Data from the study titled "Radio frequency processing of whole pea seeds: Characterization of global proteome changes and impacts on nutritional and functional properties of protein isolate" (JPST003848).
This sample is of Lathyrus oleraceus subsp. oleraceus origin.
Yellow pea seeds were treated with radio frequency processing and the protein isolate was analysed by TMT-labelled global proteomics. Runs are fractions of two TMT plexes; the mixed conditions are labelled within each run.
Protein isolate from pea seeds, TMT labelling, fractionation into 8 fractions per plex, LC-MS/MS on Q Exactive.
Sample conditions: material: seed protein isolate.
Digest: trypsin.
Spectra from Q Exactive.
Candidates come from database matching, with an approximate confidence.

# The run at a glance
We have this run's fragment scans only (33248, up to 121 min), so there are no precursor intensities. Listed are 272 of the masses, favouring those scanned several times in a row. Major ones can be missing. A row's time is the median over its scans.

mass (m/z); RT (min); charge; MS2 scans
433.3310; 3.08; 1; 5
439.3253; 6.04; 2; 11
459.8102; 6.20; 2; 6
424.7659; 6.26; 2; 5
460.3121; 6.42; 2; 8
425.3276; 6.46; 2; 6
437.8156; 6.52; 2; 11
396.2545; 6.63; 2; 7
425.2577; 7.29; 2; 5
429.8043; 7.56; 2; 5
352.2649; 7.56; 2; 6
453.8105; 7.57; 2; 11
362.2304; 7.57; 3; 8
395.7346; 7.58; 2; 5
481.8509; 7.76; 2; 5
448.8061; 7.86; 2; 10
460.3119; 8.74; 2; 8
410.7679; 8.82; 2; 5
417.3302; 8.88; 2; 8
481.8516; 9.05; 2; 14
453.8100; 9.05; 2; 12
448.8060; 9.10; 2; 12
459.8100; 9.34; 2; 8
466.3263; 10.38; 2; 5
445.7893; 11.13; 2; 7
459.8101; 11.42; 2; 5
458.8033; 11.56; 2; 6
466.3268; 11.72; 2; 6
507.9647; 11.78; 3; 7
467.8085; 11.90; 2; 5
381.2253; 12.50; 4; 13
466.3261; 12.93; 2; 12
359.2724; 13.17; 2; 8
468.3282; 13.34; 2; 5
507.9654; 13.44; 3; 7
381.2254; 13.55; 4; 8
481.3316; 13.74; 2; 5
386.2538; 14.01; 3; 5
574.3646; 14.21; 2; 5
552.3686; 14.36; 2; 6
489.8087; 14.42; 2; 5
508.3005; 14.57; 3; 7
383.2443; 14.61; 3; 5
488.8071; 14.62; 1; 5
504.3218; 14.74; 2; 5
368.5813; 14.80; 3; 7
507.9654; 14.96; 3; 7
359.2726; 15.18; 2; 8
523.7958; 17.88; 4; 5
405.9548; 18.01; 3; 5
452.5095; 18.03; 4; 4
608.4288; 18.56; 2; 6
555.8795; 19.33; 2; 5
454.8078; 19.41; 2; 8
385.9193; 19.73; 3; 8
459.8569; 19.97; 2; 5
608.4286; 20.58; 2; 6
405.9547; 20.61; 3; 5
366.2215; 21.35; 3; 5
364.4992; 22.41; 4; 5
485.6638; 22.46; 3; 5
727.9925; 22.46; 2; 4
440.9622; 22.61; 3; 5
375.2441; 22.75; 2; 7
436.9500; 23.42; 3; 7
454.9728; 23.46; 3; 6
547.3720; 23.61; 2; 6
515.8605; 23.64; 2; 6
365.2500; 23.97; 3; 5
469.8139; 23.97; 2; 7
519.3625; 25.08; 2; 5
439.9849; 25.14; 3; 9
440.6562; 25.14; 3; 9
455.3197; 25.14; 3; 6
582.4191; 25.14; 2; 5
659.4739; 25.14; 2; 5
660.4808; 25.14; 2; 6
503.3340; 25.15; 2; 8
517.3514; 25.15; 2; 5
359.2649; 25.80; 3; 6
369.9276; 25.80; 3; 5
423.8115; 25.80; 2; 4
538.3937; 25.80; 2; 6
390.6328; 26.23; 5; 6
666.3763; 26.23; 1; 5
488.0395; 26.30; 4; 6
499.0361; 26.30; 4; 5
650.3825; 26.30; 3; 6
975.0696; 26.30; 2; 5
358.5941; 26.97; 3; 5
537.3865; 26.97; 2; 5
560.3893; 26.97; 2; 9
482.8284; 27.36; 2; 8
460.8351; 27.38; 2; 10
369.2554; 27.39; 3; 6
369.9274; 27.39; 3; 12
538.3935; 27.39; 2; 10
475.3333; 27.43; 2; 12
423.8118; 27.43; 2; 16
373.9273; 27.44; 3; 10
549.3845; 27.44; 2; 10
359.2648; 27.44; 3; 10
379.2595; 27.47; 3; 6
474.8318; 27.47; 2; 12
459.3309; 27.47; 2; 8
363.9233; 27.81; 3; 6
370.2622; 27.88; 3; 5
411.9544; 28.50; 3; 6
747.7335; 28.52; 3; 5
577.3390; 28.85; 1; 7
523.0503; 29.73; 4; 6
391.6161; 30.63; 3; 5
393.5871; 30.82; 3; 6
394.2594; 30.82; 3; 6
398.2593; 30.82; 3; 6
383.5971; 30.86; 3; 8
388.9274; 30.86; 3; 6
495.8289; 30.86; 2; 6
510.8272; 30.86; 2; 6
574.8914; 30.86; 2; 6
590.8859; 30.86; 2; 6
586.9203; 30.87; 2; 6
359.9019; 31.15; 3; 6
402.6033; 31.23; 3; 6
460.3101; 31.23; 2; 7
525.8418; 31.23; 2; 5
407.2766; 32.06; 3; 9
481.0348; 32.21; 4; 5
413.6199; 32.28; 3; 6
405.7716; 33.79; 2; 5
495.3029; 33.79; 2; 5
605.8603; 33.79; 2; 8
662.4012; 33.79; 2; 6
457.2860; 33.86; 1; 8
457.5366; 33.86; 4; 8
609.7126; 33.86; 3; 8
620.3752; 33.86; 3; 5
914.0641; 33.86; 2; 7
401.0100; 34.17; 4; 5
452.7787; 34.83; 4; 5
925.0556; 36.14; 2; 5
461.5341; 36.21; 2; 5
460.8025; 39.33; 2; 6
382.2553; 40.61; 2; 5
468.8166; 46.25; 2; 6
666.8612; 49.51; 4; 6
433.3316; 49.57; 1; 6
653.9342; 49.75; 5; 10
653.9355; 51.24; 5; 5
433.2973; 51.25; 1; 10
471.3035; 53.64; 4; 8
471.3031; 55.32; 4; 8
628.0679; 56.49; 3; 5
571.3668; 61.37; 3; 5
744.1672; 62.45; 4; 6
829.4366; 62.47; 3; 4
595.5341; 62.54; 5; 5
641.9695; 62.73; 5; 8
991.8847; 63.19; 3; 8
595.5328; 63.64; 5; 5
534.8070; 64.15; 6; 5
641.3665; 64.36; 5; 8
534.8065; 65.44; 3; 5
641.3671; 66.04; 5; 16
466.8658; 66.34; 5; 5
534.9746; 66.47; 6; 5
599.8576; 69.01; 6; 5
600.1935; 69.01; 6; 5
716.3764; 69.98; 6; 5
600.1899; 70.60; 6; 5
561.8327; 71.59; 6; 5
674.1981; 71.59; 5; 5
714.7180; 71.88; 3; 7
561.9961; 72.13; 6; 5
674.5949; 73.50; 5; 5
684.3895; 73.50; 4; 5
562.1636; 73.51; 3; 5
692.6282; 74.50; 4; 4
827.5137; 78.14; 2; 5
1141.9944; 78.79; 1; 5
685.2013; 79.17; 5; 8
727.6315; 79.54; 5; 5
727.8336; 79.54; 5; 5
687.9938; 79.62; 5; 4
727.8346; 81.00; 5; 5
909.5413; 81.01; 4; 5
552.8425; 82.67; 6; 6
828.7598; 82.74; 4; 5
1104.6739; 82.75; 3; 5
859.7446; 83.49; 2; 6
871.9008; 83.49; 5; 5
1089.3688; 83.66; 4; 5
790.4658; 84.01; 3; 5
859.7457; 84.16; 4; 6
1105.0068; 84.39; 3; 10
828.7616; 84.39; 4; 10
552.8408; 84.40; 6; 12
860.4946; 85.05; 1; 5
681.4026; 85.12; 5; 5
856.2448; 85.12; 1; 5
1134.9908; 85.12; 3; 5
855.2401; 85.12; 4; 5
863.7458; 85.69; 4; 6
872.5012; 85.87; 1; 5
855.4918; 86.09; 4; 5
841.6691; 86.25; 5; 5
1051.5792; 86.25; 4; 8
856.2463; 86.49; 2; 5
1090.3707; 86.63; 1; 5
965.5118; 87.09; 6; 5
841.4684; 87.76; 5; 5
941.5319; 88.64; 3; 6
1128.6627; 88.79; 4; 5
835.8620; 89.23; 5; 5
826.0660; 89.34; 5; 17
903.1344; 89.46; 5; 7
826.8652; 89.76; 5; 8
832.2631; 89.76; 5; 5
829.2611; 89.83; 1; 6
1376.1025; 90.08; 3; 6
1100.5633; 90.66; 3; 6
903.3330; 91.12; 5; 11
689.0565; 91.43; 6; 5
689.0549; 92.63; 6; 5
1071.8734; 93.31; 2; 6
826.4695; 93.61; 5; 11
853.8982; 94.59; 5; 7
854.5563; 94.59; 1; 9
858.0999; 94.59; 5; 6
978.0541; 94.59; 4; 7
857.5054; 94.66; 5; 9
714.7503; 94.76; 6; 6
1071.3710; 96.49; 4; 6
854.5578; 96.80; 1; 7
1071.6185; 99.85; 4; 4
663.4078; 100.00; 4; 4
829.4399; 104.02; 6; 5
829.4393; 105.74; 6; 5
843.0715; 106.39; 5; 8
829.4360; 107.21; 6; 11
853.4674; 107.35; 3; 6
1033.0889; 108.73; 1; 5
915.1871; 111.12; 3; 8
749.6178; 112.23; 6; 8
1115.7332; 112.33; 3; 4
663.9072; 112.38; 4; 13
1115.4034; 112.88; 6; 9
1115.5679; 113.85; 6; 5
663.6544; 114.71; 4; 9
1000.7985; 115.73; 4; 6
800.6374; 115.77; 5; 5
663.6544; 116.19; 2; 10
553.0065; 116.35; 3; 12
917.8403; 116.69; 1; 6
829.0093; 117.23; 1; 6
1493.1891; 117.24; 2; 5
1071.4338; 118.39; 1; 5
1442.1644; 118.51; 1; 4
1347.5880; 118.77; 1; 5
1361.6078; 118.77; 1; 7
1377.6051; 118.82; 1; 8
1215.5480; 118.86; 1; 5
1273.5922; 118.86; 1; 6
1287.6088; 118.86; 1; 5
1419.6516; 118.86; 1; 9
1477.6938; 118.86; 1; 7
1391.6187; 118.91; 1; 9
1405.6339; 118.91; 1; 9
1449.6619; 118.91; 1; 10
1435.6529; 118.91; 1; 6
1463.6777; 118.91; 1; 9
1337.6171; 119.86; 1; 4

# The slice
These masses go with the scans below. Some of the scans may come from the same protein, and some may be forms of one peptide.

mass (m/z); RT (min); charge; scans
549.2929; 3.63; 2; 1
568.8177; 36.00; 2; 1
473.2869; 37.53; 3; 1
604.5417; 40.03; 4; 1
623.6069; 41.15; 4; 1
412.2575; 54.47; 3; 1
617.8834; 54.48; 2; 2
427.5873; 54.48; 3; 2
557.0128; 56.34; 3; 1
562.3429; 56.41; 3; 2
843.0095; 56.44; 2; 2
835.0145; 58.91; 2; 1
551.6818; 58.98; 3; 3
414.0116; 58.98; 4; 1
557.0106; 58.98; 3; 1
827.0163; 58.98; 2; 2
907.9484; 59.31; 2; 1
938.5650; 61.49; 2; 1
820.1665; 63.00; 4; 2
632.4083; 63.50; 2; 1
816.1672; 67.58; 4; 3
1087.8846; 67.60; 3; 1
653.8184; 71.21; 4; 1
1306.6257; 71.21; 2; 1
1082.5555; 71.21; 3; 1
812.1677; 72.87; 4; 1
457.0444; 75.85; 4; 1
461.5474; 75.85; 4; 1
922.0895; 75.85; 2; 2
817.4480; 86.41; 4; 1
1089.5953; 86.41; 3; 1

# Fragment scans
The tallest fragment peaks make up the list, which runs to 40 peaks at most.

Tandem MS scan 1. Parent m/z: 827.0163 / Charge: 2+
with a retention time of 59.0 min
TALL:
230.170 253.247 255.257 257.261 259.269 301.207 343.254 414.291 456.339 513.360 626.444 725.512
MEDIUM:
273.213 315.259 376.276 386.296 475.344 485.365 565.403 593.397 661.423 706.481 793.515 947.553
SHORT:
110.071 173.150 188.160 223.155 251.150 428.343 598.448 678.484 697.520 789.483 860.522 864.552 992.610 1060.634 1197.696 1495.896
Ion assignments: 376.28 is y1 +K[TMT6plex] | 475.34 is y2 +V | 661.42 is y3 +W | 789.48 is y4 +Q | 860.52 is y5 +A | 947.55 is y6 +S | 1060.63 is y7 +L | 1197.70 is y8 +H | 343.25 is b1 +[TMT6plex]-L | 456.34 is b2 +L | 593.40 is b3 +H | 706.48 is b4 +L | 793.52 is b5 +S | 864.55 is b6 +A | 992.61 is b7 +Q | 315.26 is a1 | 428.34 is a2 | 565.40 is a3 | 678.48 is a4 | 110.07 is imm H | 230.17 is whole tag
Proposed peptide: [TMT6plex]-LLHLSAQWVK[TMT6plex]
Conf.: very strong, 99%
Runners-up: n/a

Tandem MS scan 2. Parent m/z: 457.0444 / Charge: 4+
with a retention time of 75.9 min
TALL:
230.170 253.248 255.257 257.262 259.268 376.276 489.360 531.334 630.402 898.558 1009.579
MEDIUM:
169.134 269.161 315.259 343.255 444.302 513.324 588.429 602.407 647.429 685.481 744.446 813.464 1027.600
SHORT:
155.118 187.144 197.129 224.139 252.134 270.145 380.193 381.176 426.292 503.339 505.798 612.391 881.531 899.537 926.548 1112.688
Ion assignments: no ion series assigned
Proposed peptide: unknown

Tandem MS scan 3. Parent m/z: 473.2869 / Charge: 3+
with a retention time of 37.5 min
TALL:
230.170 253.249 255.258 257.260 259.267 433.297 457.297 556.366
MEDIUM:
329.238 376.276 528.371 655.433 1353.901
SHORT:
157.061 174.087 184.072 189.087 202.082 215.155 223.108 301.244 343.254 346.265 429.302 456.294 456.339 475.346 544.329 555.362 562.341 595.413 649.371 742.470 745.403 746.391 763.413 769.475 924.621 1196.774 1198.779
Ion assignments: 376.28 is y1 +K[TMT6plex] | 433.30 is y2 +G | 562.34 is y3 +E | 649.37 is y4 +S | 763.41 is y5 +N | 329.24 is b1 +[TMT6plex]-V | 457.30 is b2 +Q | 556.37 is b3 +V | 655.43 is b4 +V | 769.48 is b5 +N | 544.33 is y3-18 | 745.40 is y5-18 | 746.39 is y5-17 | 301.24 is a1 | 429.30 is a2 | 528.37 is a3 | 174.09 is internal-NS-28 | 184.07 is internal-NS-18 | 202.08 is internal-NS | 230.17 is whole tag
Proposed peptide: [TMT6plex]-VQVVNSEGK[TMT6plex]
Conf.: very strong, 99%
Runners-up: n/a

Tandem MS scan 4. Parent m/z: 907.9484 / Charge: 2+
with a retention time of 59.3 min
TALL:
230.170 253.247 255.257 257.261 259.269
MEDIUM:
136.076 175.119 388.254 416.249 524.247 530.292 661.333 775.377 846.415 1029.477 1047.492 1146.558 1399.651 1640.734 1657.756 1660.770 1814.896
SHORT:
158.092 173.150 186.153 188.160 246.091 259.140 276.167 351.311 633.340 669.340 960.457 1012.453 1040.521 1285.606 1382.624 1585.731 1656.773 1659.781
Ion assignments: 175.12 is y1 +R | 276.17 is y2 +T | 669.34 is y5 +MYV | 1040.52 is y9 | 1285.61 is y11 +MN | 1399.65 is y12 +N | 416.25 is b1 +[TMT6plex]-W | 530.29 is b2 +N | 661.33 is b3 +M | 775.38 is b4 +N | 846.42 is b5 +A | 960.46 is b6 +N | 1047.49 is b7 +S | 1146.56 is b8 +V | 158.09 is y1-17 | 259.14 is y2-17 | 1382.62 is y12-17 | 1029.48 is b7-18 | 388.25 is a1 | 633.34 is a3 | 1814.90 is prec | 136.08 is imm Y | 230.17 is whole tag
Proposed peptide: [TMT6plex]-WNMNANSVMYVTR
Conf.: very strong, 99%
Runners-up: n/a

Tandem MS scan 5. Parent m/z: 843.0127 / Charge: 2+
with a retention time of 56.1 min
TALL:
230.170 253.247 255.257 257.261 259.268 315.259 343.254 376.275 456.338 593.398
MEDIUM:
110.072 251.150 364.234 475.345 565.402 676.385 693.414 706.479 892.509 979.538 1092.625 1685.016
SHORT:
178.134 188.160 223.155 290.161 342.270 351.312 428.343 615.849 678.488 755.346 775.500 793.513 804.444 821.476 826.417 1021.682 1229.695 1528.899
Against scan 1, this peptide measures about 31.99 Da heavier. Shared peaks include that scan's b1, b2, b3, b4, b5, y1 and y2. Shifted by that mass: scan 1's y3 to 693.41, y4 to 821.48, y5 to 892.51, y6 to 979.54, y7 to 1092.63.
Ion assignments: 376.28 is y1 +K[TMT6plex] | 475.35 is y2 +V | 693.41 is y3 +W[Dioxidation] | 821.48 is y4 +Q | 892.51 is y5 +A | 979.54 is y6 +S | 1092.63 is y7 +L | 1229.70 is y8 +H | 343.25 is b1 +[TMT6plex]-L | 456.34 is b2 +L | 593.40 is b3 +H | 706.48 is b4 +L | 793.51 is b5 +S | 676.39 is y3-17 | 804.44 is y4-17 | 775.50 is b5-18 | 315.26 is a1 | 428.34 is a2 | 565.40 is a3 | 678.49 is a4 | 1685.02 is prec | 223.16 is internal-LH-28 | 251.15 is internal-LH | 364.23 is internal-LHL | 110.07 is imm H | 230.17 is whole tag
Proposed peptide: [TMT6plex]-LLHLSAQW[Dioxidation]VK[TMT6plex]
Conf.: strong, 90%
Runners-up: n/a

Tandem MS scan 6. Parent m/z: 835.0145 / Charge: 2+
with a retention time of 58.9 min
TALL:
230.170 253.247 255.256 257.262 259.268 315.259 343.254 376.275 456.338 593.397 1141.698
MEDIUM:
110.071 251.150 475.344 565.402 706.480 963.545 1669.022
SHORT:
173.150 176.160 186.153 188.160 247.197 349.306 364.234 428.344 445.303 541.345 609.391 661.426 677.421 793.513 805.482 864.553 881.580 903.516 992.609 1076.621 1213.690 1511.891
Compared with scan 1, this peptide measures about 16.00 Da heavier. Shared peaks include that scan's b2, b3, b4, b5, b6, b7, y1 and y2. Moved by the same mass: scan 1's y3 to 677.42, y4 to 805.48, y6 to 963.55, y7 to 1076.62, y8 to 1213.69.
Ion assignments: 376.28 is y1 +K[TMT6plex] | 475.34 is y2 +V | 677.42 is y3 +W[Oxidation] | 805.48 is y4 +Q | 963.55 is y6 +SA | 1076.62 is y7 +L | 1213.69 is y8 +H | 343.25 is b1 +[TMT6plex]-L | 456.34 is b2 +L | 593.40 is b3 +H | 706.48 is b4 +L | 793.51 is b5 +S | 864.55 is b6 +A | 992.61 is b7 +Q | 315.26 is a1 | 428.34 is a2 | 565.40 is a3 | 1669.02 is prec | 364.23 is internal-LHL | 110.07 is imm H | 230.17 is whole tag
Proposed peptide: [TMT6plex]-LLHLSAQW[Oxidation]VK[TMT6plex]
Conf.: strong, 90%
Runners-up: n/a

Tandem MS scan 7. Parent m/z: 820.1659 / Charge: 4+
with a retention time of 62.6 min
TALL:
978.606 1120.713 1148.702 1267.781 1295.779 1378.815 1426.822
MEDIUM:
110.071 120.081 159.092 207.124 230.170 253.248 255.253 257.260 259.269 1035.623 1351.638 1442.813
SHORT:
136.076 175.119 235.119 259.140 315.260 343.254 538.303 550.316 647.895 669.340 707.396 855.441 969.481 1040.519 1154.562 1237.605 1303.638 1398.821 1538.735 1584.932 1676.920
Against scan 4, the neutral mass is about 1462.75 Da heavier. Shared peaks include scan 4's y1, y5 and y9.
Ion assignments: 175.12 is y1 +R | 538.30 is y4 +YVT | 669.34 is y5 +M | 855.44 is y7 +SV | 969.48 is y8 +N | 1040.52 is y9 +A | 1154.56 is y10 +N | 343.25 is b1 +[TMT6plex]-L | 978.61 is b4 +YK[TMT6plex]D | 1035.62 is b5 +G | 1148.70 is b6 +I | 1295.78 is b7 +F | 1442.81 is b8 +M[Oxidation] | 1676.92 is b10 +PH | 259.14 is y2-17 | 1237.61 is y11-64 | 1351.64 is y12-64 | 1378.82 is b8-64 | 315.26 is a1 | 1120.71 is a6 | 1267.78 is a7 | 207.12 is internal-PH-28 | 235.12 is internal-PH | 110.07 is imm H | 120.08 is imm F | 136.08 is imm Y | 159.09 is imm W | 230.17 is whole tag
Proposed peptide: [TMT6plex]-LYK[TMT6plex]DGIFM[Oxidation]PHWNM[Oxidation]NANSVMYVTR
Conf.: very strong, 98%
Runners-up: n/a

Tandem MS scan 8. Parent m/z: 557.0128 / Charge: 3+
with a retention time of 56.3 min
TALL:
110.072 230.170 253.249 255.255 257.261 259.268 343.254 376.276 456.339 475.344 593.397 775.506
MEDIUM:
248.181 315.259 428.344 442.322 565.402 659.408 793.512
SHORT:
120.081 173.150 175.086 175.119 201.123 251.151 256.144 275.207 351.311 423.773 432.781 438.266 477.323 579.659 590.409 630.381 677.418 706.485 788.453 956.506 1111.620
Same neutral mass as scan 6, in a different charge state, but 3 min earlier. Shared peaks include scan 6's b1, b2, b3, b4, b5, y1, y2 and y3.
Ion assignments: 376.28 is y1 +K[TMT6plex] | 475.34 is y2 +V | 677.42 is y3 +W[Oxidation] | 343.25 is b1 +[TMT6plex]-L | 456.34 is b2 +L | 593.40 is b3 +H | 706.49 is b4 +L | 793.51 is b5 +S | 432.78 is b6^2+ +A | 659.41 is y3-18 | 788.45 is y4-17 | 775.51 is b5-18 | 423.77 is b6-18^2+ | 315.26 is a1 | 428.34 is a2 | 565.40 is a3 | 201.12 is internal-LS | 251.15 is internal-LH | 110.07 is imm H | 230.17 is whole tag
Proposed peptide: [TMT6plex]-LLHLSAQW[Oxidation]VK[TMT6plex]
Conf.: strong, 90%
Runners-up: n/a

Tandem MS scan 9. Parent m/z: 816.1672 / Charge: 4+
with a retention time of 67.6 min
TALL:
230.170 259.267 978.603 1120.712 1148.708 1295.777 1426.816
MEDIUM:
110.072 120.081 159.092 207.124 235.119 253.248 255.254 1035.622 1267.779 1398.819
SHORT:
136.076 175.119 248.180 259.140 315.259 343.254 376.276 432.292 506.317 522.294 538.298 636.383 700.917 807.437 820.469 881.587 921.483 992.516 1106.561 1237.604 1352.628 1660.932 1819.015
Against scan 7, this peptide measures about 15.99 Da lighter. Recurring here: that scan's b1, b4, b5, b6, b7, y1 and y4. Shifted by that mass: scan 7's b8 to 1426.82, b10 to 1660.93.
Ion assignments: 175.12 is y1 +R | 538.30 is y4 +YVT | 343.25 is b1 +[TMT6plex]-L | 506.32 is b2 +Y | 432.29 is b3^2+ +K[TMT6plex] | 978.60 is b4 +D | 1035.62 is b5 +G | 1148.71 is b6 +I | 1295.78 is b7 +F | 1426.82 is b8 +M | 1660.93 is b10 +PH | 259.14 is y2-17 | 1237.60 is y11-64 | 315.26 is a1 | 1120.71 is a6 | 1267.78 is a7 | 1398.82 is a8 | 207.12 is internal-PH-28 | 235.12 is internal-PH | 110.07 is imm H | 120.08 is imm F | 136.08 is imm Y | 159.09 is imm W | 230.17 is whole tag
Proposed peptide: [TMT6plex]-LYK[TMT6plex]DGIFMPHWNM[Oxidation]NANSVMYVTR
Conf.: weak, 55%
Runners-up: [TMT6plex]-LYK[TMT6plex]DGIFMPHWNMNANSVM[Oxidation]YVTR (weak, 40%)

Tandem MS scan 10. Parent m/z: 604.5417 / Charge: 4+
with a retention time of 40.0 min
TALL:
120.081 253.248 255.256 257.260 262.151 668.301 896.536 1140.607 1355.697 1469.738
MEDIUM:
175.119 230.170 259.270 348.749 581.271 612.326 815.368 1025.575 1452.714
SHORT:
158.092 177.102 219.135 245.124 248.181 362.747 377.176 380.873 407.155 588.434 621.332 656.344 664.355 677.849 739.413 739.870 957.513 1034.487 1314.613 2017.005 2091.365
Ion assignments: 175.12 is y1 +R | 262.15 is y2 +S | 377.18 is y3 +D | 581.27 is y5 +GF | 668.30 is y6 +S | 815.37 is y7 +F | 362.75 is b2^2+ +[TMT6plex]-K[TMT6plex]H | 896.54 is b4 +GD | 1025.58 is b5 +E | 1140.61 is b6 +D | 380.87 is b6^3+ | 621.33 is b7^2+ +T | 1355.70 is b8 +N | 1469.74 is b9 +N | 158.09 is y1-17 | 245.12 is y2-17 | 612.33 is b7-18^2+ | 1452.71 is b9-17 | 407.16 is internal-SGFD | 120.08 is imm F | 230.17 is whole tag
Proposed peptide: [TMT6plex]-K[TMT6plex]HGDEDTNNMFSGFDSR
Conf.: very strong, 99%
Runners-up: n/a

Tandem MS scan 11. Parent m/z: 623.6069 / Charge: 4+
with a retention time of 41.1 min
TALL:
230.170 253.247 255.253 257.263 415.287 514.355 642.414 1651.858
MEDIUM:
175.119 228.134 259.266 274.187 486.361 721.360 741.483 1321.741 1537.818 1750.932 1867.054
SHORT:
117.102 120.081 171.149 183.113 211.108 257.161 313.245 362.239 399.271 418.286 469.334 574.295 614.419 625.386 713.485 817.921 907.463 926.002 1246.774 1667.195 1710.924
Ion assignments: 175.12 is y1 +R | 274.19 is y2 +V | 574.30 is y5 +NGE | 721.36 is y6 +F | 907.46 is y8 +SV | 1321.74 is y10 +GK[TMT6plex] | 1537.82 is y12 +SE | 1651.86 is y13 +N | 1750.93 is y14 +V | 415.29 is b2 +GK[TMT6plex] | 514.36 is b3 +V | 642.41 is b4 +Q | 741.48 is b5 +V | 257.16 is y2-17 | 817.92 is y13-17^2+ | 625.39 is b4-17 | 362.24 is b5-18^2+ | 486.36 is a3 | 614.42 is a4 | 713.49 is a5 | 228.13 is internal-VQ | 120.08 is imm F | 230.17 is whole tag
Proposed peptide: GK[TMT6plex]VQVVNSEGK[TMT6plex]SVFNGEVR
Conf.: very strong, 99%
Runners-up: n/a

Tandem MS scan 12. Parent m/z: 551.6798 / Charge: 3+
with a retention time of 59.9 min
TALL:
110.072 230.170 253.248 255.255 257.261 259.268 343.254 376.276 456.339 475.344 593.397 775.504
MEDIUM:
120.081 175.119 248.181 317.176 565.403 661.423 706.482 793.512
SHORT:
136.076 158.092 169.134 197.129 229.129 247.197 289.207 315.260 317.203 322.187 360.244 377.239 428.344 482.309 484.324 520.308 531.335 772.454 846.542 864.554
Same neutral mass as scan 1, in a different charge state. Recurring here: scan 1's b2, b3, b4, b5, b6, y1, y2 and y3.
Ion assignments: 376.28 is y1 +K[TMT6plex] | 475.34 is y2 +V | 661.42 is y3 +W | 343.25 is b1 +[TMT6plex]-L | 456.34 is b2 +L | 593.40 is b3 +H | 706.48 is b4 +L | 793.51 is b5 +S | 864.55 is b6 +A | 772.45 is y4-17 | 775.50 is b5-18 | 846.54 is b6-18 | 315.26 is a1 | 428.34 is a2 | 565.40 is a3 | 110.07 is imm H | 230.17 is whole tag
Proposed peptide: [TMT6plex]-LLHLSAQWVK[TMT6plex]
Conf.: very strong, 99%
Runners-up: n/a

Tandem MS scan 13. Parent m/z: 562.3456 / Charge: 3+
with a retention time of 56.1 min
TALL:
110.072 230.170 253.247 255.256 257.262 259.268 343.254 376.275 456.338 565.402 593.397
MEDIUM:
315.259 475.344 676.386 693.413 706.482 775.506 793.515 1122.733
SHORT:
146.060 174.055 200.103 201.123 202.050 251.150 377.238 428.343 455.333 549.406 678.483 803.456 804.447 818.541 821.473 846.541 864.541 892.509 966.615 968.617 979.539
The same neutral mass as scan 5, in a different charge state and at about the same time. Recurring here: that scan's b4, b5, y1, y2, y3, y4, y5 and y6.
Ion assignments: 376.28 is y1 +K[TMT6plex] | 475.34 is y2 +V | 693.41 is y3 +W[Dioxidation] | 821.47 is y4 +Q | 892.51 is y5 +A | 979.54 is y6 +S | 343.25 is b1 +[TMT6plex]-L | 456.34 is b2 +L | 593.40 is b3 +H | 706.48 is b4 +L | 793.52 is b5 +S | 676.39 is y3-17 | 803.46 is y4-18 | 804.45 is y4-17 | 775.51 is b5-18 | 846.54 is b6-18 | 315.26 is a1 | 428.34 is a2 | 565.40 is a3 | 678.48 is a4 | 200.10 is internal-AQ | 201.12 is internal-LS | 251.15 is internal-LH | 110.07 is imm H | 230.17 is whole tag
Proposed peptide: [TMT6plex]-LLHLSAQW[Dioxidation]VK[TMT6plex]
Conf.: strong, 90%
Runners-up: n/a

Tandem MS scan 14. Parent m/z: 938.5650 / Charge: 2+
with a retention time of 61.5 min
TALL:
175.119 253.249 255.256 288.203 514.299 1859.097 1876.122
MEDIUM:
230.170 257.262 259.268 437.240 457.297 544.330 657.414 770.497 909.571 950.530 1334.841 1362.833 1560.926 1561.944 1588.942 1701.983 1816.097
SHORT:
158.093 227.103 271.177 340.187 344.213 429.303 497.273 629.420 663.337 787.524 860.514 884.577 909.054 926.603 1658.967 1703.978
Ion assignments: 175.12 is y1 +R | 288.20 is y2 +I | 514.30 is y4 +PE | 950.53 is y8 | 344.21 is b2 +[TMT6plex]-GG | 457.30 is b3 +L | 544.33 is b4 +S | 657.41 is b5 +L | 770.50 is b6 +I | 926.60 is b7 +R | 1362.83 is b11 | 158.09 is y1-17 | 271.18 is y2-17 | 497.27 is y4-17 | 909.57 is b7-17 | 429.30 is a3 | 629.42 is a5 | 1334.84 is a11 | 1876.12 is prec | 227.10 is internal-EP | 340.19 is internal-PLE | 437.24 is internal-PPLE | 663.34 is internal-PPLEPE | 230.17 is whole tag
Proposed peptide: [TMT6plex]-GGLSLIRPPLEPEIR
Conf.: very strong, 99%
Runners-up: n/a

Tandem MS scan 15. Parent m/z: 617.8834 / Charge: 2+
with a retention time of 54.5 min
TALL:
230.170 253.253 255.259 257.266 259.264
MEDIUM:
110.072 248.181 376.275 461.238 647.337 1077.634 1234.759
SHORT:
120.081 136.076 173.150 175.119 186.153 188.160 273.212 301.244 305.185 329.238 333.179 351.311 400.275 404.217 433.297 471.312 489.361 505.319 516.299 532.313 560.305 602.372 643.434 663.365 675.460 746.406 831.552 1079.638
Ion assignments: 376.28 is y1 +K[+229.1629] | 489.36 is y2 +L | 675.46 is y4 +SV | 831.55 is y6 +GV | 333.18 is b1 +[+229.1629]-C | 404.22 is b2 +A | 461.24 is b3 +G | 560.31 is b4 +V | 647.34 is b5 +S | 746.41 is b6 +V | 305.19 is a1 | 532.31 is a4 | 1234.76 is prec | 230.17 is whole tag
Proposed peptide: [+229.1629]-CAGVSVLK[+229.1629]
Conf.: strong, 90%
Runners-up: n/a

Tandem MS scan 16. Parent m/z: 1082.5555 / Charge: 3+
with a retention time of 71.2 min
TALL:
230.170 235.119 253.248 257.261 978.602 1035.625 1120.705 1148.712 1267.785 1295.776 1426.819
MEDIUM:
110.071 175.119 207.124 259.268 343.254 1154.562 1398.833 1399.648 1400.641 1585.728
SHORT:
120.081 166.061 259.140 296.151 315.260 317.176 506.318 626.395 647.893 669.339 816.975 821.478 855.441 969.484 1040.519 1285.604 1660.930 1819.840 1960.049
Against scan 7, the neutral mass is about 31.99 Da lighter. Shared peaks include scan 7's b6, b7, y1, y5, y7, y8, y9 and y10.
Ion assignments: 175.12 is y1 +R | 669.34 is y5 | 855.44 is y7 +SV | 969.48 is y8 +N | 1040.52 is y9 +A | 1154.56 is y10 +N | 1285.60 is y11 +M | 1399.65 is y12 +N | 1585.73 is y13 +W | 1819.84 is y15 +PH | 343.25 is b1 +[TMT6plex]-L | 506.32 is b2 +Y | 978.60 is b4 +K[TMT6plex]D | 1035.63 is b5 +G | 1148.71 is b6 +I | 1295.78 is b7 +F | 1426.82 is b8 +M | 1660.93 is b10 +PH | 259.14 is y2-17 | 315.26 is a1 | 1267.79 is a7 | 207.12 is internal-PH-28 | 235.12 is internal-PH | 110.07 is imm H | 120.08 is imm F | 230.17 is whole tag | 1400.64 is y12 isotope
Proposed peptide: [TMT6plex]-LYK[TMT6plex]DGIFMPHWNMNANSVMYVTR
Conf.: very strong, 99%
Runners-up: n/a

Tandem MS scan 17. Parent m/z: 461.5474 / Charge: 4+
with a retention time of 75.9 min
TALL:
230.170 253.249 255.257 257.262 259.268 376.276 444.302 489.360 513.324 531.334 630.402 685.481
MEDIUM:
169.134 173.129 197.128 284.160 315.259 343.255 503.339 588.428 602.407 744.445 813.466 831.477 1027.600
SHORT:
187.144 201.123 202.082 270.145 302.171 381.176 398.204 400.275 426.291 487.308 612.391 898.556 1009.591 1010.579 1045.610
Ion assignments: 376.28 is y1 +K[TMT6plex] | 489.36 is y2 +L | 588.43 is y3 +V | 685.48 is y4 +P | 343.26 is b1 +[TMT6plex]-I | 444.30 is b2 +T | 531.33 is b3 +S | 630.40 is b4 +V | 744.45 is b5 +N | 831.48 is b6 +S | 1045.61 is b8 +LT | 426.29 is b2-18 | 513.32 is b3-18 | 612.39 is b4-18 | 813.47 is b6-18 | 1027.60 is b8-18 | 315.26 is a1 | 503.34 is a3 | 602.41 is a4 | 169.13 is internal-PV-28 | 173.13 is internal-SL-28 | 197.13 is internal-PV | 201.12 is internal-SL | 202.08 is internal-NS | 284.16 is internal-SLT-18 | 302.17 is internal-SLT | 230.17 is whole tag
Proposed peptide: [TMT6plex]-ITSVNSLTLPVLK[TMT6plex]
Conf.: very strong, 99%
Runners-up: n/a

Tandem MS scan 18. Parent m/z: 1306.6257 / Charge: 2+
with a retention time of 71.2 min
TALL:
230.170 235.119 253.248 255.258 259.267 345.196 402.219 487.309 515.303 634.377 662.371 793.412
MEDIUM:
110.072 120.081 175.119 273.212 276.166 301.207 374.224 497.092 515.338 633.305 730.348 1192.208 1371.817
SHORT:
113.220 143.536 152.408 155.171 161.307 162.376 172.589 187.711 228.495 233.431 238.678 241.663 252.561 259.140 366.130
Against scan 16, the neutral mass is about 633.41 Da lighter. Recurring here: that scan's y1. Moved by the same mass: scan 16's b4 to 345.20 (b1 here), b5 to 402.22 (b2 here), b6 to 515.30 (b3 here), b7 to 662.37 (b4 here), b8 to 793.41 (b5 here).
Ion assignments: 175.12 is y1 +R | 276.17 is y2 +T | 345.20 is b1 +[TMT6plex]-D | 402.22 is b2 +G | 515.30 is b3 +I | 662.37 is b4 +F | 793.41 is b5 +M | 259.14 is y2-17 | 374.22 is a2 | 487.31 is a3 | 634.38 is a4 | 235.12 is internal-PH | 110.07 is imm H | 120.08 is imm F | 230.17 is whole tag
Proposed peptide: [TMT6plex]-DGIFMPHWNMNANSVMYVTR
Conf.: strong, 90%
Runners-up: n/a

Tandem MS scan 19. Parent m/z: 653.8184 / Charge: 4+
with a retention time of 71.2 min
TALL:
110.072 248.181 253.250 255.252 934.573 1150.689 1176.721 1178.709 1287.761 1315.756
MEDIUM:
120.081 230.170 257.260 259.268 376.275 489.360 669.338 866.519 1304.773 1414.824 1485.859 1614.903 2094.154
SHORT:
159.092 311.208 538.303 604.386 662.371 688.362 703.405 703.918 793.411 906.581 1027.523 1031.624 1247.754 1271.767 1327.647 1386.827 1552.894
Compared with scan 16, this peptide measures about 633.40 Da lighter. Shared peaks include that scan's y5. Moved by the same mass: scan 16's b7 to 662.37 (b4 here), b8 to 793.41 (b5 here), b10 to 1027.52 (b7 here).
Ion assignments: 538.30 is y4 | 669.34 is y5 +M | 662.37 is b4 | 793.41 is b5 +M | 1027.52 is b7 +PH | 1327.65 is b9 +WN | 110.07 is imm H | 120.08 is imm F | 159.09 is imm W | 230.17 is whole tag
Proposed peptide: [TMT6plex]-DGIFMPHWNMNANSVMYVTR
Conf.: strong, 90%
Runners-up: n/a

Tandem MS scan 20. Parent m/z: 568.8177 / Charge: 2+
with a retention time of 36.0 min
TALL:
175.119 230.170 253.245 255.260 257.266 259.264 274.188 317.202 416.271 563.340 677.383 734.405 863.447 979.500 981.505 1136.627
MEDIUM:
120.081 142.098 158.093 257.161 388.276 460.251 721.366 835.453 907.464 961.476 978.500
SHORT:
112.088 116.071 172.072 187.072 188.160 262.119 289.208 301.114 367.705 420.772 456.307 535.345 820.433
Compared with scan 11, the neutral mass is about 1354.78 Da lighter. Recurring here: scan 11's y1, y2 and y6.
Ion assignments: 175.12 is y1 +R | 274.19 is y2 +V | 460.25 is y4 +GE | 721.37 is y6 +FN | 820.43 is y7 +V | 317.20 is b1 +[TMT6plex]-S | 416.27 is b2 +V | 563.34 is b3 +F | 677.38 is b4 +N | 734.41 is b5 +G | 863.45 is b6 +E | 158.09 is y1-17 | 257.16 is y2-17 | 289.21 is a1 | 388.28 is a2 | 535.35 is a3 | 835.45 is a6 | 1136.63 is prec | 301.11 is internal-NGE | 112.09 is imm R-17 | 120.08 is imm F | 230.17 is whole tag
Proposed peptide: [TMT6plex]-SVFNGEVR
Conf.: very strong, 99%
Runners-up: n/a

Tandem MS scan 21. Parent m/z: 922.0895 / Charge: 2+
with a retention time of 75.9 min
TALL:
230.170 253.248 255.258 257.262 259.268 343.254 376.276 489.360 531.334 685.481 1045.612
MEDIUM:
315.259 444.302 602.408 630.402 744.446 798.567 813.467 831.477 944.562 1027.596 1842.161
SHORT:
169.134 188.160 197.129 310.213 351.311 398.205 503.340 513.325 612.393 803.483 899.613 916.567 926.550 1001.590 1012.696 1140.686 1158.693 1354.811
The same neutral mass as scan 17, at another charge and at about the same time. The peaks in common include scan 17's b3, b4, b5, b6, b8, y1, y2 and y4.
Ion assignments: 376.28 is y1 +K[TMT6plex] | 489.36 is y2 +L | 685.48 is y4 +PV | 798.57 is y5 +L | 899.61 is y6 +T | 1012.70 is y7 +L | 343.25 is b1 +[TMT6plex]-I | 444.30 is b2 +T | 531.33 is b3 +S | 630.40 is b4 +V | 744.45 is b5 +N | 831.48 is b6 +S | 944.56 is b7 +L | 1045.61 is b8 +T | 1158.69 is b9 +L | 1354.81 is b11 +PV | 513.33 is b3-18 | 612.39 is b4-18 | 813.47 is b6-18 | 926.55 is b7-18 | 1027.60 is b8-18 | 1140.69 is b9-18 | 315.26 is a1 | 503.34 is a3 | 602.41 is a4 | 803.48 is a6 | 916.57 is a7 | 169.13 is internal-PV-28 | 197.13 is internal-PV | 310.21 is internal-LPV | 230.17 is whole tag
Proposed peptide: [TMT6plex]-ITSVNSLTLPVLK[TMT6plex]
Conf.: very strong, 99%
Runners-up: n/a

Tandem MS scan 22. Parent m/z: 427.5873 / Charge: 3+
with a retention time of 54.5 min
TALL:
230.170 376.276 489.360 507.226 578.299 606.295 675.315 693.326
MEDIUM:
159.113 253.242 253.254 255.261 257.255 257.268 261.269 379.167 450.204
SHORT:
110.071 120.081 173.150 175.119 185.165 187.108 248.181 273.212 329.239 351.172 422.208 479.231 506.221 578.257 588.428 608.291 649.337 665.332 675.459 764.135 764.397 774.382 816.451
Against scan 15, this peptide measures about 45.99 Da heavier. The peaks in common include scan 15's y1, y2 and y4. Shifted by that mass: scan 15's b1 to 379.17, b2 to 450.20, b3 to 507.23, b4 to 606.30, b5 to 693.33.
Ion assignments: 376.28 is y1 +K[+229.1629] | 489.36 is y2 +L | 588.43 is y3 +V | 675.46 is y4 +S | 379.17 is b1 +[+229.1629]-C[+45.9877] | 450.20 is b2 +A | 507.23 is b3 +G | 606.30 is b4 +V | 693.33 is b5 +S | 675.32 is b5-18 | 774.38 is b6-18 | 351.17 is a1 | 422.21 is a2 | 479.23 is a3 | 578.30 is a4 | 665.33 is a5 | 159.11 is internal-VS-28 | 187.11 is internal-VS | 230.17 is whole tag
Proposed peptide: [+229.1629]-C[+45.9877]AGVSVLK[+229.1629]
Conf.: strong, 90%
Runners-up: n/a

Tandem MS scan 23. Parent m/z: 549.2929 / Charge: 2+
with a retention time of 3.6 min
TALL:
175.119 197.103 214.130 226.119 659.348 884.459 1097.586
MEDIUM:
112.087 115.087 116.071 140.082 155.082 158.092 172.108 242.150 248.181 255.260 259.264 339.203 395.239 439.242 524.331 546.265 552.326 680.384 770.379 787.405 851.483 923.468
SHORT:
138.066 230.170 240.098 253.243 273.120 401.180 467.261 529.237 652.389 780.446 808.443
Ion assignments: 175.12 is y1 +R | 546.27 is y4 +QQD | 659.35 is y5 +L | 787.41 is y6 +Q | 884.46 is y7 +P | 214.13 is b2 +GR | 439.24 is b4 +PQ | 552.33 is b5 +L | 680.38 is b6 +Q | 808.44 is b7 +Q | 923.47 is b8 +D | 158.09 is y1-17 | 273.12 is y2-17 | 401.18 is y3-17 | 529.24 is y4-17 | 770.38 is y6-17 | 197.10 is b2-17 | 524.33 is a5 | 652.39 is a6 | 780.45 is a7 | 1097.59 is prec | 226.12 is internal-PQ | 242.15 is internal-QL | 339.20 is internal-PQL | 467.26 is internal-PQLQ | 112.09 is imm R-17
Proposed peptide: GRPQLQQDR
Conf.: very strong, 99%
Runners-up: n/a

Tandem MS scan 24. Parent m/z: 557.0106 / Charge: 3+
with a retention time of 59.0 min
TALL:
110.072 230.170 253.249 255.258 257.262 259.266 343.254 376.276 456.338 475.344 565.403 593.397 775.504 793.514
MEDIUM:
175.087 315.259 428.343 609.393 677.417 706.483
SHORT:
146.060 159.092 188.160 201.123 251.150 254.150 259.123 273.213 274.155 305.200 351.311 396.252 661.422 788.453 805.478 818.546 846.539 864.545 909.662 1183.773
Same neutral mass as scan 6, at another charge and at about the same time. Shared peaks include that scan's b3, b4, b5, b6, y1, y2, y3 and y4.
Ion assignments: 376.28 is y1 +K[TMT6plex] | 475.34 is y2 +V | 677.42 is y3 +W[Oxidation] | 805.48 is y4 +Q | 343.25 is b1 +[TMT6plex]-L | 456.34 is b2 +L | 593.40 is b3 +H | 706.48 is b4 +L | 793.51 is b5 +S | 864.55 is b6 +A | 788.45 is y4-17 | 775.50 is b5-18 | 846.54 is b6-18 | 315.26 is a1 | 428.34 is a2 | 565.40 is a3 | 201.12 is internal-LS | 251.15 is internal-LH | 110.07 is imm H | 159.09 is imm W | 230.17 is whole tag
Proposed peptide: [TMT6plex]-LLHLSAQW[Oxidation]VK[TMT6plex]
Conf.: moderate, 75%
Runners-up: another sequence or form (very weak, 25%)

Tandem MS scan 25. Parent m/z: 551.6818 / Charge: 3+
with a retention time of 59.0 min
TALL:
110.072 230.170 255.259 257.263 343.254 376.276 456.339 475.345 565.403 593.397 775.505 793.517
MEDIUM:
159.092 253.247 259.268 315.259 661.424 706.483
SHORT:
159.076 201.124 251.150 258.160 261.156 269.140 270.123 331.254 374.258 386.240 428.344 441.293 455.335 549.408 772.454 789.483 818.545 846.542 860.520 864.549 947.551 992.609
The same neutral mass as scan 1, at another charge and at about the same time. Shared peaks include that scan's b6, b7, y1, y2, y3, y4, y5 and y6.
Ion assignments: 376.28 is y1 +K[TMT6plex] | 475.35 is y2 +V | 661.42 is y3 +W | 789.48 is y4 +Q | 860.52 is y5 +A | 947.55 is y6 +S | 343.25 is b1 +[TMT6plex]-L | 456.34 is b2 +L | 593.40 is b3 +H | 706.48 is b4 +L | 793.52 is b5 +S | 864.55 is b6 +A | 992.61 is b7 +Q | 772.45 is y4-17 | 775.51 is b5-18 | 846.54 is b6-18 | 315.26 is a1 | 428.34 is a2 | 565.40 is a3 | 159.08 is internal-SA | 201.12 is internal-LS | 251.15 is internal-LH | 110.07 is imm H | 159.09 is imm W | 230.17 is whole tag
Proposed peptide: [TMT6plex]-LLHLSAQWVK[TMT6plex]
Conf.: very strong, 99%
Runners-up: n/a

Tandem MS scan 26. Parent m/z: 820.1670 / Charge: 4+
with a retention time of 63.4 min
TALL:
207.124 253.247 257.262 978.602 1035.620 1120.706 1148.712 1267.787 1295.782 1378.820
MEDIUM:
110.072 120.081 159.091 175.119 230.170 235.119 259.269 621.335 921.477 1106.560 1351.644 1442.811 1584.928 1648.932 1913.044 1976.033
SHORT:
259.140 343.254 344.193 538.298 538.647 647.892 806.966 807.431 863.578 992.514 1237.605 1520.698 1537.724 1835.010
Ion assignments: 175.12 is y1 +R | 538.30 is y4 +YVT | 343.25 is b1 +[TMT6plex]-L | 863.58 is b3 +YK[TMT6plex] | 978.60 is b4 +D | 1035.62 is b5 +G | 1148.71 is b6 +I | 1295.78 is b7 +F | 1442.81 is b8 +M[Oxidation] | 259.14 is y2-17 | 1237.61 is y11-64 | 1351.64 is y12-64 | 1537.72 is y13-64 | 1378.82 is b8-64 | 1913.04 is b12-64 | 1120.71 is a6 | 1267.79 is a7 | 207.12 is internal-PH-28 | 235.12 is internal-PH | 110.07 is imm H | 120.08 is imm F | 159.09 is imm W | 230.17 is whole tag
Proposed peptide: [TMT6plex]-LYK[TMT6plex]DGIFM[Oxidation]PHWNM[Oxidation]NANSVMYVTR
Conf.: weak, 45%
Runners-up: [TMT6plex]-LYK[TMT6plex]DGIFM[Oxidation]PHWNMNANSVM[Oxidation]YVTR (very weak, 35%); [TMT6plex]-LYK[TMT6plex]DGIFMPHWNM[Oxidation]NANSVM[Oxidation]YVTR (very weak, 10%)

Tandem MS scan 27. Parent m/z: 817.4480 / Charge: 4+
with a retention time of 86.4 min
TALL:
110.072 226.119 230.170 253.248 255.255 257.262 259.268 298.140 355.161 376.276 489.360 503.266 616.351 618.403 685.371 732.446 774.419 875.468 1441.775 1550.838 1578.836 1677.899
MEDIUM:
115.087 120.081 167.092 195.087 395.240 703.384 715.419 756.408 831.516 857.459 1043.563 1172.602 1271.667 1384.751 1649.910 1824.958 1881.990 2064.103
Ion assignments: 376.28 is y1 +K[TMT6plex] | 489.36 is y2 +L | 618.40 is y3 +E | 732.45 is y4 +N | 831.52 is y5 +V | 503.27 is b3 +[TMT6plex]-DSA | 616.35 is b4 +I | 703.38 is b5 +S | 774.42 is b6 +A | 875.47 is b7 +T | 1043.56 is b9 +PA | 1172.60 is b10 +E | 1271.67 is b11 +V | 1384.75 is b12 +L | 1441.78 is b13 +G | 1578.84 is b14 +H | 1677.90 is b15 +V | 1824.96 is b16 +F | 1881.99 is b17 +G | 715.42 is y4-17 | 685.37 is b5-18 | 756.41 is b6-18 | 857.46 is b7-18 | 2064.10 is b19-18 | 1550.84 is a14 | 1649.91 is a15 | 167.09 is internal-GH-28 | 195.09 is internal-GH | 226.12 is internal-PQ | 298.14 is internal-PAE | 355.16 is internal-PQE | 110.07 is imm H | 120.08 is imm F | 230.17 is whole tag
Proposed peptide: [TMT6plex]-DSAISATPAEVLGHVFGLSPQEVNELK[TMT6plex]
Conf.: very strong, 99%
Runners-up: n/a

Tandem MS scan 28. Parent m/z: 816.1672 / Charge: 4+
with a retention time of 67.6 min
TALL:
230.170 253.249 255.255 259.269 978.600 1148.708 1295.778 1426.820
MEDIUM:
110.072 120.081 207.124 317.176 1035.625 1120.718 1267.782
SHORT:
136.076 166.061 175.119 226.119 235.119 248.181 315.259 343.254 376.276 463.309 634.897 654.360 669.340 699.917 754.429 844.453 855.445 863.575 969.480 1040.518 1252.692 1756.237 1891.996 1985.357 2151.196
Relative to scan 7, the neutral mass is about 15.99 Da lighter. Shared peaks include scan 7's b5, b6, b7, y1, y5, y7, y8 and y9. Shifted by that mass: scan 7's b8 to 1426.82.
Ion assignments: 175.12 is y1 +R | 669.34 is y5 | 855.45 is y7 +SV | 969.48 is y8 +N | 1040.52 is y9 +A | 343.25 is b1 +[TMT6plex]-L | 863.58 is b3 +YK[TMT6plex] | 978.60 is b4 +D | 1035.63 is b5 +G | 1148.71 is b6 +I | 1295.78 is b7 +F | 1426.82 is b8 +M | 654.36 is b12^3+ | 315.26 is a1 | 1120.72 is a6 | 1267.78 is a7 | 207.12 is internal-PH-28 | 235.12 is internal-PH | 110.07 is imm H | 120.08 is imm F | 136.08 is imm Y | 230.17 is whole tag
Proposed peptide: [TMT6plex]-LYK[TMT6plex]DGIFMPHWNM[Oxidation]NANSVMYVTR
Conf.: strong, 95%
Runners-up: n/a

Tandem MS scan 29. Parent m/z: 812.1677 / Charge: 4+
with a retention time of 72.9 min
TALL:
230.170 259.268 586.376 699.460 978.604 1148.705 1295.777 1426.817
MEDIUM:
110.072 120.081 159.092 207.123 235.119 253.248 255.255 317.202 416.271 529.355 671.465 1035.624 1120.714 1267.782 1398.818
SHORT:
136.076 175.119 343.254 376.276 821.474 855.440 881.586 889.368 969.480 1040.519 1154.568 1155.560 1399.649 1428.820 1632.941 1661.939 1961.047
Same neutral mass as scan 16, at another charge, but 2 min later. The peaks in common include that scan's b7, b8, y1, y7, y8, y9, y10 and y12.
Ion assignments: 175.12 is y1 +R | 855.44 is y7 | 969.48 is y8 +N | 1040.52 is y9 +A | 1154.57 is y10 +N | 1399.65 is y12 +NM | 343.25 is b1 +[TMT6plex]-L | 978.60 is b4 +YK[TMT6plex]D | 1035.62 is b5 +G | 1148.71 is b6 +I | 1295.78 is b7 +F | 1426.82 is b8 +M | 1961.05 is b12 | 1120.71 is a6 | 1267.78 is a7 | 1398.82 is a8 | 207.12 is internal-PH-28 | 235.12 is internal-PH | 110.07 is imm H | 120.08 is imm F | 136.08 is imm Y | 159.09 is imm W | 230.17 is whole tag
Proposed peptide: [TMT6plex]-LYK[TMT6plex]DGIFMPHWNMNANSVMYVTR
Conf.: very strong, 99%
Runners-up: n/a

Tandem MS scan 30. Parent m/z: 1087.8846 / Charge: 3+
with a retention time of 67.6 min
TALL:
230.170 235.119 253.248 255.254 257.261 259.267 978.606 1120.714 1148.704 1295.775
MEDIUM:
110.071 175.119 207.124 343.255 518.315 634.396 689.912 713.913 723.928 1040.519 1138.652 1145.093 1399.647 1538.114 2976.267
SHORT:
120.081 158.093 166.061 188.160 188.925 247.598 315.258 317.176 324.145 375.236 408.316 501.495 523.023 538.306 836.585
Same neutral mass as scan 28, in a different charge state and at about the same time. A modification may sit on another residue here, which would move the fragments between the two sites. Recurring here: that scan's b1, b4, b6, b7, y1 and y9.
Ion assignments: 175.12 is y1 +R | 375.24 is y3 +VT | 1040.52 is y9 | 1399.65 is y12 +NMN | 343.26 is b1 +[TMT6plex]-L | 978.61 is b4 +YK[TMT6plex]D | 518.32 is b5^2+ +G | 1148.70 is b6 +I | 1295.78 is b7 +F | 158.09 is y1-17 | 315.26 is a1 | 1120.71 is a6 | 110.07 is imm H | 120.08 is imm F | 230.17 is whole tag
Proposed peptide: [TMT6plex]-LYK[TMT6plex]DGIFM[Oxidation]PHWNMNANSVMYVTR
Conf.: moderate, 65%
Runners-up: [TMT6plex]-LYK[TMT6plex]DGIFMPHWNM[Oxidation]NANSVMYVTR (very weak, 15%); another sequence or form (very weak, 20%)

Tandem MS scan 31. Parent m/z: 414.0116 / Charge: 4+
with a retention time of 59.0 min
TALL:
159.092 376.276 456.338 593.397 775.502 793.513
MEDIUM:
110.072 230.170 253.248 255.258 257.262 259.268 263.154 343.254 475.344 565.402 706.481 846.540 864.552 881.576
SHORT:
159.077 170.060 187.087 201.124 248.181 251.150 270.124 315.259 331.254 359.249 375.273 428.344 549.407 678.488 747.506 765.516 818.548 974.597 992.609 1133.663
Same neutral mass as scan 12, in a different charge state. Shared peaks include that scan's b1, b2, b3, b4, b5, b6, y1 and y2.
Ion assignments: 376.28 is y1 +K[TMT6plex] | 475.34 is y2 +V | 343.25 is b1 +[TMT6plex]-L | 456.34 is b2 +L | 593.40 is b3 +H | 706.48 is b4 +L | 793.51 is b5 +S | 864.55 is b6 +A | 992.61 is b7 +Q | 359.25 is y1-17 | 775.50 is b5-18 | 846.54 is b6-18 | 974.60 is b7-18 | 315.26 is a1 | 428.34 is a2 | 565.40 is a3 | 678.49 is a4 | 765.52 is a5 | 159.08 is internal-SA | 201.12 is internal-LS | 251.15 is internal-LH | 110.07 is imm H | 159.09 is imm W | 230.17 is whole tag
Proposed peptide: [TMT6plex]-LLHLSAQWVK[TMT6plex]
Conf.: very strong, 99%
Runners-up: n/a

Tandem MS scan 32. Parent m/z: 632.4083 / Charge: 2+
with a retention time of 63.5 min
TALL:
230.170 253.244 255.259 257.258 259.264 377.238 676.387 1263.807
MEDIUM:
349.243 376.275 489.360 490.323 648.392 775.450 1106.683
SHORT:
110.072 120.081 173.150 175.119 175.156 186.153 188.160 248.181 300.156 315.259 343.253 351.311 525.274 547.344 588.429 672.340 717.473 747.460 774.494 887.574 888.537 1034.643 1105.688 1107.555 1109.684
Ion assignments: 376.28 is y1 +K[TMT6plex] | 489.36 is y2 +L | 588.43 is y3 +V | 717.47 is y4 +E | 774.49 is y5 +G | 887.57 is y6 +L | 377.24 is b1 +[TMT6plex]-F | 490.32 is b2 +L | 547.34 is b3 +G | 676.39 is b4 +E | 775.45 is b5 +V | 888.54 is b6 +L | 349.24 is a1 | 648.39 is a4 | 747.46 is a5 | 1263.81 is prec | 300.16 is internal-LGE | 120.08 is imm F | 230.17 is whole tag
Proposed peptide: [TMT6plex]-FLGEVLK[TMT6plex]
Conf.: very strong, 99%
Runners-up: n/a

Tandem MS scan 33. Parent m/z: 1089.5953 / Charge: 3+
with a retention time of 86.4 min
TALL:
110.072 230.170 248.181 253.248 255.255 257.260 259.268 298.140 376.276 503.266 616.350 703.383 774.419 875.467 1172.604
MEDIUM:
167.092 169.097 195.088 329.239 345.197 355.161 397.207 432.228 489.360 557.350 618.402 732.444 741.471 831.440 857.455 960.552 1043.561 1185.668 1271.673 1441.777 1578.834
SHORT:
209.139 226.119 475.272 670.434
Same neutral mass as scan 27, in a different charge state and at about the same time. Recurring here: scan 27's b10, b11, b13, b14, y1, y2, y3 and y4.
Ion assignments: 376.28 is y1 +K[TMT6plex] | 489.36 is y2 +L | 618.40 is y3 +E | 732.44 is y4 +N | 960.55 is y6 +EV | 1185.67 is y8 +PQ | 345.20 is b1 +[TMT6plex]-D | 432.23 is b2 +S | 503.27 is b3 +A | 616.35 is b4 +I | 703.38 is b5 +S | 774.42 is b6 +A | 875.47 is b7 +T | 1043.56 is b9 +PA | 1172.60 is b10 +E | 1271.67 is b11 +V | 1441.78 is b13 +LG | 1578.83 is b14 +H | 857.46 is b7-18 | 475.27 is a3 | 167.09 is internal-GH-28 | 169.10 is internal-PA | 195.09 is internal-GH | 226.12 is internal-PQ | 298.14 is internal-PAE | 355.16 is internal-PQE | 397.21 is internal-PAEV | 110.07 is imm H | 230.17 is whole tag
Proposed peptide: [TMT6plex]-DSAISATPAEVLGHVFGLSPQEVNELK[TMT6plex]
Conf.: very strong, 99%
Runners-up: n/a

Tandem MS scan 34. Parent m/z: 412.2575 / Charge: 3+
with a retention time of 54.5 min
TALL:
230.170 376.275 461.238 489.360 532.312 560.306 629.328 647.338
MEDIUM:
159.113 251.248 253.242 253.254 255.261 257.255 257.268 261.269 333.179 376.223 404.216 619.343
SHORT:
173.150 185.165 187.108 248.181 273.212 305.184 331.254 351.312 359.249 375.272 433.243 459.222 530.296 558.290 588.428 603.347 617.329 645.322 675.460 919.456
The same neutral mass as scan 15, at another charge and at about the same time. Recurring here: scan 15's b1, b2, b3, b4, b5, y1, y2 and y4.
Ion assignments: 376.28 is y1 +K[+229.1629] | 489.36 is y2 +L | 588.43 is y3 +V | 675.46 is y4 +S | 333.18 is b1 +[+229.1629]-C | 404.22 is b2 +A | 461.24 is b3 +G | 560.31 is b4 +V | 647.34 is b5 +S | 359.25 is y1-17 | 629.33 is b5-18 | 305.18 is a1 | 376.22 is a2 | 433.24 is a3 | 532.31 is a4 | 619.34 is a5 | 159.11 is internal-VS-28 | 187.11 is internal-VS | 230.17 is whole tag
Proposed peptide: [+229.1629]-CAGVSVLK[+229.1629]
Conf.: strong, 90%
Runners-up: n/a

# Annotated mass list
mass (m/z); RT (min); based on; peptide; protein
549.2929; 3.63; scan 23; GRPQLQQDR; Cupin type-1 domain-containing protein (A0A9D4XTC5)
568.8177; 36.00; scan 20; [TMT6plex]-SVFNGEVR; Cupin type-1 domain-containing protein (A0A9D4XTC5)
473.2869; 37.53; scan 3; [TMT6plex]-VQVVNSEGK[TMT6plex]; Cupin type-1 domain-containing protein (A0A9D4XTC5)
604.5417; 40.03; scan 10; [TMT6plex]-K[TMT6plex]HGDEDTNNMFSGFDSR; Cupin type-1 domain-containing protein (A0A9D4XTC5)
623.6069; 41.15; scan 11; GK[TMT6plex]VQVVNSEGK[TMT6plex]SVFNGEVR; Cupin type-1 domain-containing protein (A0A9D4XTC5)
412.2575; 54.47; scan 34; [+229.1629]-CAGVSVLK[+229.1629]; Cupin type-1 domain-containing protein (A0A9D4XTC5)
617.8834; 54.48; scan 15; [+229.1629]-CAGVSVLK[+229.1629]; Cupin type-1 domain-containing protein (A0A9D4XTC5)
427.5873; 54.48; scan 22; [+229.1629]-C[+45.9877]AGVSVLK[+229.1629]; Cupin type-1 domain-containing protein (A0A9D4XTC5)
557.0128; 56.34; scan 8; [TMT6plex]-LLHLSAQW[Oxidation]VK[TMT6plex]; Cupin type-1 domain-containing protein (A0A9D4XTC5)
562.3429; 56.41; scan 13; [TMT6plex]-LLHLSAQW[Dioxidation]VK[TMT6plex]; Cupin type-1 domain-containing protein (A0A9D4XTC5)
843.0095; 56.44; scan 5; [TMT6plex]-LLHLSAQW[Dioxidation]VK[TMT6plex]; Cupin type-1 domain-containing protein (A0A9D4XTC5)
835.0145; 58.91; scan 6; [TMT6plex]-LLHLSAQW[Oxidation]VK[TMT6plex]; Cupin type-1 domain-containing protein (A0A9D4XTC5)
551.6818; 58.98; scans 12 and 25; [TMT6plex]-LLHLSAQWVK[TMT6plex]; Cupin type-1 domain-containing protein (A0A9D4XTC5)
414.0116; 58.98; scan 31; [TMT6plex]-LLHLSAQWVK[TMT6plex]; Cupin type-1 domain-containing protein (A0A9D4XTC5)
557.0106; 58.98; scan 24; [TMT6plex]-LLHLSAQW[Oxidation]VK[TMT6plex] (uncertain); Cupin type-1 domain-containing protein (A0A9D4XTC5), if the peptide is right
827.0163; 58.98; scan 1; [TMT6plex]-LLHLSAQWVK[TMT6plex]; Cupin type-1 domain-containing protein (A0A9D4XTC5)
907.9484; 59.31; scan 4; [TMT6plex]-WNMNANSVMYVTR; Cupin type-1 domain-containing protein (A0A9D4XTC5)
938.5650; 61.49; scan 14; [TMT6plex]-GGLSLIRPPLEPEIR; Cupin type-1 domain-containing protein (A0A9D4XTC5)
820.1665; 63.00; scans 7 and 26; [TMT6plex]-LYK[TMT6plex]DGIFM[Oxidation]PHWNM[Oxidation]NANSVMYVTR; Cupin type-1 domain-containing protein (A0A9D4XTC5)
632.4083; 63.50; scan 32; [TMT6plex]-FLGEVLK[TMT6plex]; Cupin type-1 domain-containing protein (A0A9D4XTC5)
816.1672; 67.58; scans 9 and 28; [TMT6plex]-LYK[TMT6plex]DGIFMPHWNM[Oxidation]NANSVMYVTR; Cupin type-1 domain-containing protein (A0A9D4XTC5)
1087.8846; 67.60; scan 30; [TMT6plex]-LYK[TMT6plex]DGIFM[Oxidation]PHWNMNANSVMYVTR (site uncertain); Cupin type-1 domain-containing protein (A0A9D4XTC5)
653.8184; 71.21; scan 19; [TMT6plex]-DGIFMPHWNMNANSVMYVTR; Cupin type-1 domain-containing protein (A0A9D4XTC5)
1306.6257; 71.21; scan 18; [TMT6plex]-DGIFMPHWNMNANSVMYVTR; Cupin type-1 domain-containing protein (A0A9D4XTC5)
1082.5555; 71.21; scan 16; [TMT6plex]-LYK[TMT6plex]DGIFMPHWNMNANSVMYVTR; Cupin type-1 domain-containing protein (A0A9D4XTC5)
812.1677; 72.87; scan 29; [TMT6plex]-LYK[TMT6plex]DGIFMPHWNMNANSVMYVTR; Cupin type-1 domain-containing protein (A0A9D4XTC5)
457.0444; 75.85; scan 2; no label; -
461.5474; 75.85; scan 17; [TMT6plex]-ITSVNSLTLPVLK[TMT6plex]; Cupin type-1 domain-containing protein (A0A9D4XTC5)
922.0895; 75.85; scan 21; [TMT6plex]-ITSVNSLTLPVLK[TMT6plex]; Cupin type-1 domain-containing protein (A0A9D4XTC5)
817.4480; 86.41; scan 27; [TMT6plex]-DSAISATPAEVLGHVFGLSPQEVNELK[TMT6plex]; Cupin type-1 domain-containing protein (A0A9D4XTC5)
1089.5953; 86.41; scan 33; [TMT6plex]-DSAISATPAEVLGHVFGLSPQEVNELK[TMT6plex]; Cupin type-1 domain-containing protein (A0A9D4XTC5)

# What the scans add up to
- Scans 1, 3, 4, 5, 6, 7, 8, 9, 10, 11, 12, 13, 14, 15, 16, 17, 18, 19, 20, 21, 22, 23, 25, 26, 27, 28, 29, 30, 31, 32, 33 and 34: 14 peptides of Cupin type-1 domain-containing protein (KIW84_032049, A0A9D4XTC5). These scans cover residues 70-77, 126-134, 205-228, 254-268, 409-454, 457-475 and 517-543 of its 566 residues. Scan 24 may belong here too.